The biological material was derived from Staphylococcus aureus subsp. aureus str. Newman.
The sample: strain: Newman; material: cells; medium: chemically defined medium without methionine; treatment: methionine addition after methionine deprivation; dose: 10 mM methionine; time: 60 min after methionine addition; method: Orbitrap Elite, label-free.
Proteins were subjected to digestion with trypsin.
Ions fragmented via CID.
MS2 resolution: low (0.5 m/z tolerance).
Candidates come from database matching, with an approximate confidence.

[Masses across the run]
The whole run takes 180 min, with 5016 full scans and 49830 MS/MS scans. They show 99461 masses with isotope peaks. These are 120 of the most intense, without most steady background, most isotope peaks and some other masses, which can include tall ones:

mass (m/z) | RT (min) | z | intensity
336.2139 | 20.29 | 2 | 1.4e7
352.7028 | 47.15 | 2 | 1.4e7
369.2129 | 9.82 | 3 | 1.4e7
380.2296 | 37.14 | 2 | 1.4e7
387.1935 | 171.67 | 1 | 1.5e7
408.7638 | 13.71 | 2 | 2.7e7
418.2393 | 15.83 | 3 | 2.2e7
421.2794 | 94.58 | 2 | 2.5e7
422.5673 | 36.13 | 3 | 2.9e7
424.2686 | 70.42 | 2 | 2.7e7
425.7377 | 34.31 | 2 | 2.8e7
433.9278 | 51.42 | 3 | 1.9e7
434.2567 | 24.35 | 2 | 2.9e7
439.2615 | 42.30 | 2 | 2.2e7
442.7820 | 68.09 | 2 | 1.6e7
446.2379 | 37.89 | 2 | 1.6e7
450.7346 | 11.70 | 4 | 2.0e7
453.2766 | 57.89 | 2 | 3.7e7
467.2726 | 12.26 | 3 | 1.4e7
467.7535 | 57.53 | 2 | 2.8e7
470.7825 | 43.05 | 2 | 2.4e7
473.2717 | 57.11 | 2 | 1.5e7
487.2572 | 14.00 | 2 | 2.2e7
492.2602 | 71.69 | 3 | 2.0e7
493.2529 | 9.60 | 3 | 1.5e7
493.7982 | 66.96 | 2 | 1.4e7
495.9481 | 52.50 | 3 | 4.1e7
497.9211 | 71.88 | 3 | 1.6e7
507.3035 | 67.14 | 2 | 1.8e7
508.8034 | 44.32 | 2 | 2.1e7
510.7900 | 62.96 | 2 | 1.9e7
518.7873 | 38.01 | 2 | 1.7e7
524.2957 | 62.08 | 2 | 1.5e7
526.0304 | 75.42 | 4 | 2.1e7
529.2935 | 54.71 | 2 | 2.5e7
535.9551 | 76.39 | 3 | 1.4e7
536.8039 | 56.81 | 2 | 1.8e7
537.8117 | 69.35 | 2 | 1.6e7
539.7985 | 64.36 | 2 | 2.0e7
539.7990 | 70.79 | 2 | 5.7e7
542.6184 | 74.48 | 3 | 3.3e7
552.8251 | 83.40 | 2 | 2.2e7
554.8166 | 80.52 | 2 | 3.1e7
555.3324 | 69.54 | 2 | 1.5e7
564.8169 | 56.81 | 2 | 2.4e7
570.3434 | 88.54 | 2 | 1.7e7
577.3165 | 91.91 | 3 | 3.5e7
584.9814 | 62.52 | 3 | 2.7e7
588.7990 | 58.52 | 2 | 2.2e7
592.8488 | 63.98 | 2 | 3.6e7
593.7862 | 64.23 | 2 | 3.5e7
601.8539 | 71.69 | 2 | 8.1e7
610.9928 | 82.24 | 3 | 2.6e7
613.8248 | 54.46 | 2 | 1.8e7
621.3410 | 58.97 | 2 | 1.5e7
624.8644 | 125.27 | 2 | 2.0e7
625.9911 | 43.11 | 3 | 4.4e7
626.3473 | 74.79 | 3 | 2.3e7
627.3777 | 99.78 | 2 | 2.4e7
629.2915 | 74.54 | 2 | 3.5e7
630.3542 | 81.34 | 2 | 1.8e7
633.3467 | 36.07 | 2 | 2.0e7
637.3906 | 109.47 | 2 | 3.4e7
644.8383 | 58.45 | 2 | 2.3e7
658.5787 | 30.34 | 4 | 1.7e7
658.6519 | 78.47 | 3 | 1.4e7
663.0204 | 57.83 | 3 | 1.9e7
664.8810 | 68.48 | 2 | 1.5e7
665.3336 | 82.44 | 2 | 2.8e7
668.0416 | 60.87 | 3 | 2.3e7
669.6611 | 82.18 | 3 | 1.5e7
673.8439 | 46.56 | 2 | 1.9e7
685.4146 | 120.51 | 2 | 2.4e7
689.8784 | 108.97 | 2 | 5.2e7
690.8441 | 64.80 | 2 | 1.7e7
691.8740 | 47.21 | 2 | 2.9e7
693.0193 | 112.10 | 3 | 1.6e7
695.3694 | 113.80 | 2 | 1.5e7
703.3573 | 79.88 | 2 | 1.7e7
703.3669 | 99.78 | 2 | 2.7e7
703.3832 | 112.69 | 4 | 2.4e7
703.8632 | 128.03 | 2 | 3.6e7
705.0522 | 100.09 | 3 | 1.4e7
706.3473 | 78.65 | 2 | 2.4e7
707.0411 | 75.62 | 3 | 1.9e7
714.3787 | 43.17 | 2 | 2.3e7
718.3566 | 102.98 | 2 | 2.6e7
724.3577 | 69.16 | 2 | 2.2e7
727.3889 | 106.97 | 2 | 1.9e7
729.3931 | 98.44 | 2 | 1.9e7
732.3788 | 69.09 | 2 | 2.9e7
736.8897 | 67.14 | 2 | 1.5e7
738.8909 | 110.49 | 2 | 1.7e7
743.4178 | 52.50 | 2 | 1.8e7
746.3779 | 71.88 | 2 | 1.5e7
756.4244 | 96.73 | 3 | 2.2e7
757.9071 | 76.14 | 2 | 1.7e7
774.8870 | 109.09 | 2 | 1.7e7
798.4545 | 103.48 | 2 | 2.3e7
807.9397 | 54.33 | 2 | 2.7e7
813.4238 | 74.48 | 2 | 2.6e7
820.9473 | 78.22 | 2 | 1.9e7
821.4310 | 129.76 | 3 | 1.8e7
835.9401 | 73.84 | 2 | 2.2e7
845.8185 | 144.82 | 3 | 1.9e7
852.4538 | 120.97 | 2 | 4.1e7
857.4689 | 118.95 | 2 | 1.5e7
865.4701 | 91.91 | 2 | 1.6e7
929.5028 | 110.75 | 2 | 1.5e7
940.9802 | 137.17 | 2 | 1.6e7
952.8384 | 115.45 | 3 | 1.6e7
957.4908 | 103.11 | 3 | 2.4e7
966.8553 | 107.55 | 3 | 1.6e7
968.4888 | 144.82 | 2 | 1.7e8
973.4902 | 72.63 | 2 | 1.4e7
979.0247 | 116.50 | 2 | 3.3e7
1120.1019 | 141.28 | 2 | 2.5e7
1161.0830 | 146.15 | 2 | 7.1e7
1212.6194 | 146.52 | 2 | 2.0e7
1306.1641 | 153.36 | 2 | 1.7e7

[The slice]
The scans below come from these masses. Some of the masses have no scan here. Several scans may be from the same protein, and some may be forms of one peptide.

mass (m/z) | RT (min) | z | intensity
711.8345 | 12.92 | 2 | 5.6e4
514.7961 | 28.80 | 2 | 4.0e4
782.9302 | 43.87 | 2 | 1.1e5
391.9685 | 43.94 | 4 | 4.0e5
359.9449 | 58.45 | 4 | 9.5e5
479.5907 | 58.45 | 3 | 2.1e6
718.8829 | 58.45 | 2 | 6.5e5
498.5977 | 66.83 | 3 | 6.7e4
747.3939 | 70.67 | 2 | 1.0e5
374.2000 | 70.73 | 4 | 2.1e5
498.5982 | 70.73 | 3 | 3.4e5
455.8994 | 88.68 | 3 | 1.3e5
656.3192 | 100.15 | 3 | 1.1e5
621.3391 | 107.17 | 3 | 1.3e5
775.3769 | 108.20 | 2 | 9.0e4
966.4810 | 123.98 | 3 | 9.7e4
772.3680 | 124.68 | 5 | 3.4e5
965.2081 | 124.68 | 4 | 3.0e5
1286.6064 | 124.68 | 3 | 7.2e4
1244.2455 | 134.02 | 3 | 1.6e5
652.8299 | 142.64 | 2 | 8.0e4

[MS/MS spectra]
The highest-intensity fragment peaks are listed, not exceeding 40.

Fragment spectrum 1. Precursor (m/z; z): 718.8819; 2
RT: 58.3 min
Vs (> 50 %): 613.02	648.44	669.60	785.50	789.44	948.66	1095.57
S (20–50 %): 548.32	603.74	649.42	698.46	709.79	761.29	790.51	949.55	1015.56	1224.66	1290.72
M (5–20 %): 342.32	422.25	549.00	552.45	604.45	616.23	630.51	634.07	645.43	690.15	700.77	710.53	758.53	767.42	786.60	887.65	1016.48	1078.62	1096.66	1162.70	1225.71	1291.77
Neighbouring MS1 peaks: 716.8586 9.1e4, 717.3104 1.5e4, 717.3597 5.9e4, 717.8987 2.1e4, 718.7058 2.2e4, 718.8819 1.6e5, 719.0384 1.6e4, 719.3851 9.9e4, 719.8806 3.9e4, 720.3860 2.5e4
Ranked matches:
1. VLEFYHPEFKK, confident
Source protein: UPF0473 protein NWMN_1516 (NWMN_1516, A6QHF6)
Peaks accounted for: b3 (342.32), y3 (422.25), y8++ (548.32), y9++ (613.02), y5-H2O (630.51), y5 (648.44), y5 isotope (649.42), y10++ (669.60), parent-H2O++ (709.79), y6-H2O (767.42), y6 (785.50), y6 isotope (786.60), b6 (789.44), b6 isotope (790.51), y7 (948.66), y7 isotope (949.55), b8 (1015.56), b8 isotope (1016.48), y8-NH3 (1078.62), y8 (1095.57), y8 isotope (1096.66), b9 (1162.70), y9 (1224.66), y9 isotope (1225.71), b10 (1290.72), b10 isotope (1291.77)

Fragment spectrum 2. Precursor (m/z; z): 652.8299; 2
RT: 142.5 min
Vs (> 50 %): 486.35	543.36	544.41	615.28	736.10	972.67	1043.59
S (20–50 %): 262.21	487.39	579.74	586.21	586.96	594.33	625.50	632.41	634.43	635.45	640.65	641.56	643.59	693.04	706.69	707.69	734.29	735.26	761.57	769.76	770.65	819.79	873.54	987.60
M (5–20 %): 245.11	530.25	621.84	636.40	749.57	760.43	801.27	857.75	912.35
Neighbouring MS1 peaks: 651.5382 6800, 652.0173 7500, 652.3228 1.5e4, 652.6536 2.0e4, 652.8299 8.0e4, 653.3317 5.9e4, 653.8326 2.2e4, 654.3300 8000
Ranked matches:
1. GLFPESELVAWG, confident
Source protein: Uncharacterized protein (NWMN_1224, A0A0H3KCI8)
Peaks accounted for: y2 (262.21), b7 (760.43), y7 (761.57), b8 (873.54), b9 (972.67), y9 (987.60), b10 (1043.59)

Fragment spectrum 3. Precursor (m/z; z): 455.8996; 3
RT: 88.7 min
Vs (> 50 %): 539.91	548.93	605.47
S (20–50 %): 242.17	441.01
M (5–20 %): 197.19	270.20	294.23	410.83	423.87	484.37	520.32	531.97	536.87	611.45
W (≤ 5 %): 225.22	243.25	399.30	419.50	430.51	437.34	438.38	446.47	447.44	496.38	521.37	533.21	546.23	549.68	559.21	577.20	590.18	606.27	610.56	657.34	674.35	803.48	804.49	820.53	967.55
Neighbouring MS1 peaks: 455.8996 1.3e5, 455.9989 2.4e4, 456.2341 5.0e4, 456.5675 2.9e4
Ranked matches:
1. [Carbamidomethyl]-VLEFYHPEFK, likely
Source protein: UPF0473 protein NWMN_1516 (NWMN_1516, A6QHF6), if the peptide is right
Peaks accounted for: a2 (242.17), b2 (270.20), y2 (294.23), b3 (399.30), y6++ (410.83), b6++ (423.87), y7++ (484.37), y4 (520.32), y4 isotope (521.37), b8++ (536.87), y8-H2O++ (539.91), y8++ (548.93), y9++ (605.47), b9++ (610.56), y5 (657.34), y6-NH3 (803.48), y6-NH3 isotope (804.49), y6 (820.53), y7 (967.55)

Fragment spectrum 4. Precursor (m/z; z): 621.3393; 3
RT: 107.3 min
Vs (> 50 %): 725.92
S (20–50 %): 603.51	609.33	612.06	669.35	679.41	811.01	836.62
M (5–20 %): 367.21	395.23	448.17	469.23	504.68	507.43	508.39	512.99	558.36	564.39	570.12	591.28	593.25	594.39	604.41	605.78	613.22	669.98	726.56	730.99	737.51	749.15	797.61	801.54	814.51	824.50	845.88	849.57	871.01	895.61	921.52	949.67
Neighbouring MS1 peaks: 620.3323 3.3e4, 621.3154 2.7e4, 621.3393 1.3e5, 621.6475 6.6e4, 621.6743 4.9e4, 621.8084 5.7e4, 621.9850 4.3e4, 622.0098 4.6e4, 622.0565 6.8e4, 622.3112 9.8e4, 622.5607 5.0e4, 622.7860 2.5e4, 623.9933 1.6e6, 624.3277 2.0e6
Ranked matches:
1. QLGIIDDVISEPLGGAHK, probable
Source protein: Acetyl-coenzyme A carboxylase carboxyl transferase subunit alpha (accA, A6QHN4)
Peaks accounted for: b4-NH3 or y4-NH3 (395.23), y9++ (448.17), y5 (469.23), y10++ (504.68), y6-H2O (564.39), y12++ (612.06), y13++ (669.35), y7 (679.41), y14++ or b14++ (725.92), y16++ (811.01), b17-H2O++ (849.57), y9 (895.61)

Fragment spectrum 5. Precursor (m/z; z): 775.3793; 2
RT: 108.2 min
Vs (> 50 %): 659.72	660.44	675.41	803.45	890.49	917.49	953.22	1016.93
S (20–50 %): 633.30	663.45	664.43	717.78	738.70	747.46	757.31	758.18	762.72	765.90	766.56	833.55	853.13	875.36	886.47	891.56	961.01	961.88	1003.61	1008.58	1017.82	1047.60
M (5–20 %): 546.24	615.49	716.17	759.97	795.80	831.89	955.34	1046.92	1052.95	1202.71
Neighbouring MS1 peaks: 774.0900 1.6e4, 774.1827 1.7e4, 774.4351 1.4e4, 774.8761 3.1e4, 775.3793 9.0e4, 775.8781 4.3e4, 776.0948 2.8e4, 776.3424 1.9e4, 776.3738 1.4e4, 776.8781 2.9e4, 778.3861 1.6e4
Ranked matches:
1. DDPAM[Oxidation]IGGIGFLNGR at M+1, possible
Source protein: Acetyl-coenzyme A carboxylase carboxyl transferase subunit alpha (accA, A6QHN4), if the peptide is right
Peaks accounted for: b5 (546.24), y6 (663.45), y6 isotope (664.43), parent-H2O++ (765.90), y8 (833.55), b9 (886.47), y9 (890.49), y9 isotope (891.56), y10 (1003.61)

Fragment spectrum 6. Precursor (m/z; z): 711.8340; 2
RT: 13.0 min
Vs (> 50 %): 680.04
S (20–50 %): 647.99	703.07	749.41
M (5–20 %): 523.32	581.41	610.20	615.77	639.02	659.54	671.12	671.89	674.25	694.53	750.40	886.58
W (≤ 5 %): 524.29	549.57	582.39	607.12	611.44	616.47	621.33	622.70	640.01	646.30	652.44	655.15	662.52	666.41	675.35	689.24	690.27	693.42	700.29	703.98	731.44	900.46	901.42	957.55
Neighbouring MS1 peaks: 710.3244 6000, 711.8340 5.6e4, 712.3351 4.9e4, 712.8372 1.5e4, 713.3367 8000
Ranked matches:
1. NFGM[Oxidation]AHPEGYRK, likely
2. NFGMSHPEGYRK, unlikely
Another sequence also explains some of the peaks.
Source protein: Acetyl-coenzyme A carboxylase carboxyl transferase subunit alpha (accA, A6QHN4), if the peptide is right
Peaks accounted for, assuming the first: y4 (523.32), y4 isotope (524.29), y5 (652.44), b6 (674.25), b6 isotope (675.35), parent-H2O++ (703.07), y6-H2O (731.44), y6 (749.41), y6 isotope (750.40), y7 (886.58), b8 (900.46)

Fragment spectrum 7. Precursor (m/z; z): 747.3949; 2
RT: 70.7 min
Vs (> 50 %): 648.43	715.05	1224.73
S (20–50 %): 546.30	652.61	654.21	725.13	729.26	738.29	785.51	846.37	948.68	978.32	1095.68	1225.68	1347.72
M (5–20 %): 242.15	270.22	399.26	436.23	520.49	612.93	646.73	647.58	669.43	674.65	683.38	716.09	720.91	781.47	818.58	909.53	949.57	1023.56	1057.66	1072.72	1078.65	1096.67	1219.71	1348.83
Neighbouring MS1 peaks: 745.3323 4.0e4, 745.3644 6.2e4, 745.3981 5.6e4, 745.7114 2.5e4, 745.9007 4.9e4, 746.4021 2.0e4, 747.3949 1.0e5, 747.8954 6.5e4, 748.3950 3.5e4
Against scan 1, the neutral mass is about 57.03 Da heavier. Recurring here: that scan's y5, y6, y7, y8, y9, y9++ and y10++. Shifted by that mass: scan 1's b3 to 399.26, b6 to 846.37, b8 to 1072.72, b9 to 1219.71, b10 to 1347.72.
Ranked matches:
1. [Carbamidomethyl]-VLEFYHPEFKK, probable
Source protein: UPF0473 protein NWMN_1516 (NWMN_1516, A6QHF6)
Peaks accounted for: a2 (242.15), b2 (270.22), b3 (399.26), b4 (546.30), y9++ (612.93), y5 (648.43), y10++ (669.43), b10++ (674.65), parent-H2O++ (738.29), y6 (785.51), b6 (846.37), y7 (948.68), y7 isotope (949.57), b8 (1072.72), y8-NH3 (1078.65), y8 (1095.68), y8 isotope (1096.67), b9 (1219.71), y9 (1224.73), y9 isotope (1225.68), b10 (1347.72), b10 isotope (1348.83)

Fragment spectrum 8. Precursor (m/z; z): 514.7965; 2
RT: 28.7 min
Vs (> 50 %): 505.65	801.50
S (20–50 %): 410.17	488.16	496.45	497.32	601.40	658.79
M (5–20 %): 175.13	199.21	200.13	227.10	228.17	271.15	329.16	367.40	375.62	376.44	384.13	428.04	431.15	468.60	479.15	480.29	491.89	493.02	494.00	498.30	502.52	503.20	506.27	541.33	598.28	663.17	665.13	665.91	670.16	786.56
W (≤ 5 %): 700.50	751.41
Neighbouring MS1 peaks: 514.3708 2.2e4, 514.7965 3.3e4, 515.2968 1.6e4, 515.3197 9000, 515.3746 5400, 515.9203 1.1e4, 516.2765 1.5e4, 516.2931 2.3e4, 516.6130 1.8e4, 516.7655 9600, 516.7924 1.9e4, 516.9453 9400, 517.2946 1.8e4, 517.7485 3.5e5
Ranked matches:
1. [Carbamidomethyl]-AVTVIGQQR, possible
Source protein: Acetyl-coenzyme A carboxylase carboxyl transferase subunit alpha (accA, A6QHN4), if the peptide is right
Peaks accounted for: y1 (175.13), a2 (200.13), b2 (228.17), b3 (329.16), b4-H2O (410.17), y3 (431.15), y4 (488.16), parent-H2O++ (505.65), b5 (541.33), b6 (598.28), y5 (601.40), y6 (700.50), y7 (801.50)

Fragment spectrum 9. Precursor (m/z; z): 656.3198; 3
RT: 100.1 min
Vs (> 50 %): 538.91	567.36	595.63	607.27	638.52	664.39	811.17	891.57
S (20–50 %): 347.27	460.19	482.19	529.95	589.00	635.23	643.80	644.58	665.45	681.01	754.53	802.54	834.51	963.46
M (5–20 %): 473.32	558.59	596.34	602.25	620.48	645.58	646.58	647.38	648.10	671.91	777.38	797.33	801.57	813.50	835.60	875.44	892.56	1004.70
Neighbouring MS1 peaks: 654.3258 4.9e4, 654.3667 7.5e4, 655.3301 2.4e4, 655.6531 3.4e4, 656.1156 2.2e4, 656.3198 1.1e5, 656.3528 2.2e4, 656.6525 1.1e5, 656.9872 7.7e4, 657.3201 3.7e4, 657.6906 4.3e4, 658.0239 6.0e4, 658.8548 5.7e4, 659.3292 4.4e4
Ranked matches:
1. NFRDDPAM[Oxidation]IGGIGFLN[Deamidated]GR, probable
2. NFRDDP[Oxidation]AMIGGIGFLN[Deamidated]GR, unlikely
Positional isomers that this scan does not fully resolve.
Source protein: Acetyl-coenzyme A carboxylase carboxyl transferase subunit alpha (accA, A6QHN4)
Peaks accounted for, assuming the first: y3 (347.27), y4 (460.19), b8++ (482.19), b9-H2O++ (529.95), b9++ (538.91), b10++ (567.36), b11++ (595.63), y5 (607.27), y6-NH3 (647.38), y6 (664.39), y6 isotope (665.45), b13-H2O++ (671.91), b13++ (681.01), b14++ (754.53), y7 (777.38), b15++ (811.17), y8 (834.51), y8 isotope (835.60), y9 (891.57), y9 isotope (892.56), b8 (963.46), y10 (1004.70)

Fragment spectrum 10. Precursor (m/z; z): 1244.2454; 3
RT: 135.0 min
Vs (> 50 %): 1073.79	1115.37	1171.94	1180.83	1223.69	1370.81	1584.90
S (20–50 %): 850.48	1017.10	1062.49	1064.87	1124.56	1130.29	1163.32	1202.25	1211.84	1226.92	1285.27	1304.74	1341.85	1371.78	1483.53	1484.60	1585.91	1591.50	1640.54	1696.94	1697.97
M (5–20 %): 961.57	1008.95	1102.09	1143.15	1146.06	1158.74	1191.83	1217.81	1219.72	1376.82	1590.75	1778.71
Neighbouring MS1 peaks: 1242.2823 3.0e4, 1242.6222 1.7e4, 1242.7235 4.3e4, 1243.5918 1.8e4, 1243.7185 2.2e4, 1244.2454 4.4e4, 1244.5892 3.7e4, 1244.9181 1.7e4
Ranked matches:
1. TEHNHDSQLEINNEEELLTLFDEEGNEVLYR at M+1, possible
2. TEHNHDSQLEINN[Deamidated]EEELLTLFDEEGNEVLYR, unlikely
3. TEHNHDSQLEIN[Deamidated]NEEELLTLFDEEGNEVLYR, unlikely
4. TEHN[Deamidated]HDSQLEINNEEELLTLFDEEGNEVLYR, unlikely
Source protein: UPF0473 protein NWMN_1516 (NWMN_1516, A6QHF6)
Peaks accounted for, assuming the first: y7 (850.48), y8-H2O or y16-H2O++ (961.57), b17++ (1017.10), b9 (1062.49), b18-H2O++ (1064.87), b18++ (1073.79), b19-H2O++ (1115.37), b20-H2O++ (1171.94), b20++ (1180.83), b10 (1191.83), y10 (1223.69), b11 (1304.74), y11 (1370.81), y11 isotope (1371.78), y12 (1483.53), y12 isotope (1484.60), y13 (1584.90), y13 isotope (1585.91), b27++ (1590.75), b28++ (1640.54), b29++ (1696.94), b30++ (1778.71)

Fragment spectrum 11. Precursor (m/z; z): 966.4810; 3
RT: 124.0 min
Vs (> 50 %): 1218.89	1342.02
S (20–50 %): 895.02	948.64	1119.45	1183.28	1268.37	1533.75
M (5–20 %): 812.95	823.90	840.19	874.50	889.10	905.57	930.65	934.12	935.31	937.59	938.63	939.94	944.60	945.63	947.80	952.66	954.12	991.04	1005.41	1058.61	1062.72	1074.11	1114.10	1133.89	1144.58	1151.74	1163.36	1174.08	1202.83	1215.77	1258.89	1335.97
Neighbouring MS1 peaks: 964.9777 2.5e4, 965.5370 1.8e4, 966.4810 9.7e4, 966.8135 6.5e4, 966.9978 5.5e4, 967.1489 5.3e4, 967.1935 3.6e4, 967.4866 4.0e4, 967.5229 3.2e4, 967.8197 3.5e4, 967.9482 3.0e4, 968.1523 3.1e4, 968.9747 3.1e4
Ranked matches:
1. [Carbamidomethyl]-SAFVAQLDSLESLSRDEIANDRFEK, unlikely
Source protein: Acetyl-coenzyme A carboxylase carboxyl transferase subunit alpha (accA, A6QHN4), if the peptide is right
Peaks accounted for: y21+++ (812.95), b16++ (889.10), y23+++ (895.02), b17-H2O++ (944.60), y17++ (1005.41), y18++ (1062.72), y19++ (1119.45), y20++ (1183.28), y21++ (1218.89), y22++ (1268.37), y23++ (1342.02)

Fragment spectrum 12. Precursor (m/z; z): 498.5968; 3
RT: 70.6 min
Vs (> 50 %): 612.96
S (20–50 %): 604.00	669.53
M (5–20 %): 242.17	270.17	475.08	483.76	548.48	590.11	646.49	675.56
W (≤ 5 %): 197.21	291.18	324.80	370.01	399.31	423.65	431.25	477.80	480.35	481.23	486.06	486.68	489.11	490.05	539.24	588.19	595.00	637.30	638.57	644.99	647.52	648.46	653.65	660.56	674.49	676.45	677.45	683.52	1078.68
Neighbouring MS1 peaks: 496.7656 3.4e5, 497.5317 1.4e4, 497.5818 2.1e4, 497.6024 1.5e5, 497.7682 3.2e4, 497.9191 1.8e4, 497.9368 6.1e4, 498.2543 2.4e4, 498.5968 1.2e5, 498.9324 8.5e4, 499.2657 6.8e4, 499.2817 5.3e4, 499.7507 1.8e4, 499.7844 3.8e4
Same neutral mass as scan 7, at another charge and at about the same time. Shared peaks include that scan's b2, b3, b10++, y5, y9++ and y10++.
Ranked matches:
1. [Carbamidomethyl]-VLEFYHPEFKK, likely
Source protein: UPF0473 protein NWMN_1516 (NWMN_1516, A6QHF6), if the peptide is right
Peaks accounted for: a2 (242.17), b2 (270.17), b3 (399.31), b6++ (423.65), y7++ (475.08), y8++ (548.48), y9-H2O++ (604.00), y9++ (612.96), y5 (648.46), y10++ (669.53), b10++ (674.49)

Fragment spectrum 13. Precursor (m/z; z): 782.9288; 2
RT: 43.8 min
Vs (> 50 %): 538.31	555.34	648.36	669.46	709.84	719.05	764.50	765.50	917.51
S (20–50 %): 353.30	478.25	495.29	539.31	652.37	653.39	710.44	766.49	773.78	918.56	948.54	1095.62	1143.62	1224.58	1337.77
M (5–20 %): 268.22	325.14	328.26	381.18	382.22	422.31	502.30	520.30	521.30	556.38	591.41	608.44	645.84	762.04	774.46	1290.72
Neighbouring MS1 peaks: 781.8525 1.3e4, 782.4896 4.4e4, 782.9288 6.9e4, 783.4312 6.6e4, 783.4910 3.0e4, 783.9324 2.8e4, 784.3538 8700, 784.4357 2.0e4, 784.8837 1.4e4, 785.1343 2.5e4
Compared with scan 7, this peptide measures about 71.07 Da heavier. The peaks in common include scan 7's y5, y7, y8, y9 and y10++. Moved by the same mass: scan 7's b6 to 917.51 (b7 here), b8 to 1143.62 (b9 here), b9 to 1290.72 (b10 here).
Ranked matches:
1. KVLEFYHPEFKK, confident
Source protein: UPF0473 protein NWMN_1516 (NWMN_1516, A6QHF6)
Peaks accounted for: y3 (422.31), b10++ (645.84), y5 (648.36), y10++ (669.46), b11++ or y11-H2O++ (709.84), y11++ (719.05), parent-H2O++ (773.78), b7 (917.51), b7 isotope (918.56), y7 (948.54), y8 (1095.62), b9 (1143.62), y9 (1224.58), b10 (1290.72), y10 (1337.77)

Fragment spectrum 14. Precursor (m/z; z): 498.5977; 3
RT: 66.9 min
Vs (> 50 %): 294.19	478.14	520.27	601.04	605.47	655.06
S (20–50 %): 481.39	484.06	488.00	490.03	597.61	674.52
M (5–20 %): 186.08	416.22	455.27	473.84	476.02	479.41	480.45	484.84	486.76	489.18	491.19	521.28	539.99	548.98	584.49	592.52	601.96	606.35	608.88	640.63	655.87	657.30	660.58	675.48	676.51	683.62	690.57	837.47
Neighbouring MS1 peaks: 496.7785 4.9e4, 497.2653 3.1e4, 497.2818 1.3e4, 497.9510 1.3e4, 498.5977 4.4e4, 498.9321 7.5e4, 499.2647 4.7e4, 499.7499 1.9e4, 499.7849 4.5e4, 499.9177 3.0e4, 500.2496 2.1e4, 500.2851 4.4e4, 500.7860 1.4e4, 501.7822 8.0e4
Ranked matches:
1. [Carbamidomethyl]-KVLEFYHPEFK, possible
2. K[Carbamidomethyl]VLEFYHPEFK, unlikely
Positional isomers that this scan does not fully resolve.
Source protein: UPF0473 protein NWMN_1516 (NWMN_1516, A6QHF6)
Peaks accounted for, assuming the first: b1 (186.08), y2 (294.19), y7++ (484.06), b7++ (488.00), y4 (520.27), y4 isotope (521.28), y8++ (548.98), b9++ (601.04), y9++ (605.47), y10++ (655.06), y5 (657.30), b10++ (674.52), b6 (837.47)

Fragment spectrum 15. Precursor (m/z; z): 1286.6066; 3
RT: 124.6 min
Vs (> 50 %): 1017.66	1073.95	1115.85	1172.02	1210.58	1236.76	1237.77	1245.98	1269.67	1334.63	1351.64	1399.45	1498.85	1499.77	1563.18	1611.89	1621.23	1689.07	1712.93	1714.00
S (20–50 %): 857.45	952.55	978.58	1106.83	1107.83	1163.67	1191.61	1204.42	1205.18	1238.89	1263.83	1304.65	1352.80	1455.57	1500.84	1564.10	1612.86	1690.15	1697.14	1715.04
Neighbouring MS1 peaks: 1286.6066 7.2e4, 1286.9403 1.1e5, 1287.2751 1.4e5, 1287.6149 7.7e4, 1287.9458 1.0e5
Ranked matches:
1. TEHNHDSQLEINNEEELLTLFDEEGNEVLYRK, probable
Source protein: UPF0473 protein NWMN_1516 (NWMN_1516, A6QHF6)
Peaks accounted for: y8 (978.58), b18++ (1073.95), y19++ (1163.67), b10 (1191.61), y10 (1236.76), y10 isotope (1237.77), b11 (1304.65), y22++ (1334.63), y11 (1351.64), y11 isotope (1352.80), y24++ (1455.57), y12 (1498.85), y12 isotope (1499.77), y26++ (1563.18), y13 (1611.89), y13 isotope (1612.86), y28++ (1689.07), b29++ (1697.14), y14 (1712.93), y14 isotope (1714.00)

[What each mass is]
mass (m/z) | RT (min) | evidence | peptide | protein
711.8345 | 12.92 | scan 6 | NFGM[Oxidation]AHPEGYRK (uncertain) | accA, if the peptide is right
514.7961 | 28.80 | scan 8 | [Carbamidomethyl]-AVTVIGQQR (uncertain) | accA, if the peptide is right
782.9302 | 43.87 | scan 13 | KVLEFYHPEFKK | NWMN_1516
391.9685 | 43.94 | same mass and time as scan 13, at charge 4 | KVLEFYHPEFKK | NWMN_1516
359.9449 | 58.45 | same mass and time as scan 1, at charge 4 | VLEFYHPEFKK | NWMN_1516
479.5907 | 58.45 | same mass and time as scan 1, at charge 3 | VLEFYHPEFKK | NWMN_1516
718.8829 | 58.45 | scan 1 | VLEFYHPEFKK | NWMN_1516
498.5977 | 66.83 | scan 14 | [Carbamidomethyl]-KVLEFYHPEFK (site uncertain) | NWMN_1516
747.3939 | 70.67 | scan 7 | [Carbamidomethyl]-VLEFYHPEFKK | NWMN_1516
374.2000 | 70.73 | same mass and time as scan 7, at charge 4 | [Carbamidomethyl]-VLEFYHPEFKK | NWMN_1516
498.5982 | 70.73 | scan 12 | [Carbamidomethyl]-VLEFYHPEFKK (uncertain) | NWMN_1516, if the peptide is right
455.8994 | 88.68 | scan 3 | [Carbamidomethyl]-VLEFYHPEFK (uncertain) | NWMN_1516, if the peptide is right
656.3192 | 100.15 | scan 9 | NFRDDPAM[Oxidation]IGGIGFLN[Deamidated]GR (site uncertain) | accA
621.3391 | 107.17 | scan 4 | QLGIIDDVISEPLGGAHK | accA
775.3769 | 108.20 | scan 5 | DDPAM[Oxidation]IGGIGFLNGR at M+1 (uncertain) | accA, if the peptide is right
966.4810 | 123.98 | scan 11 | [Carbamidomethyl]-SAFVAQLDSLESLSRDEIANDRFEK (only a guess) | accA, if the peptide is right
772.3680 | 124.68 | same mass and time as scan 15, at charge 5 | TEHNHDSQLEINNEEELLTLFDEEGNEVLYRK | NWMN_1516
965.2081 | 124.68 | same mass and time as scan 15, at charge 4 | TEHNHDSQLEINNEEELLTLFDEEGNEVLYRK | NWMN_1516
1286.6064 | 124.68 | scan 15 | TEHNHDSQLEINNEEELLTLFDEEGNEVLYRK | NWMN_1516
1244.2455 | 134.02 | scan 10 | TEHNHDSQLEINNEEELLTLFDEEGNEVLYR at M+1 (modification uncertain) | NWMN_1516
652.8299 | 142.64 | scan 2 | GLFPESELVAWG | Uncharacterized protein (A0A0H3KCI8)

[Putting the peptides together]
- Scans 1, 7, 10, 13, 14 and 15: 5 peptides of UPF0473 protein NWMN_1516 (NWMN_1516, A6QHF6). These scans cover residues 2-44 of its 102 residues. Scans 3 and 12 may belong here too.
- Scans 4 and 9: 2 peptides of Acetyl-coenzyme A carboxylase carboxyl transferase subunit alpha (accA, A6QHN4). These scans cover residues 87-104 and 253-270 of its 314 residues. Scans 5, 6, 8 and 11 may belong here too.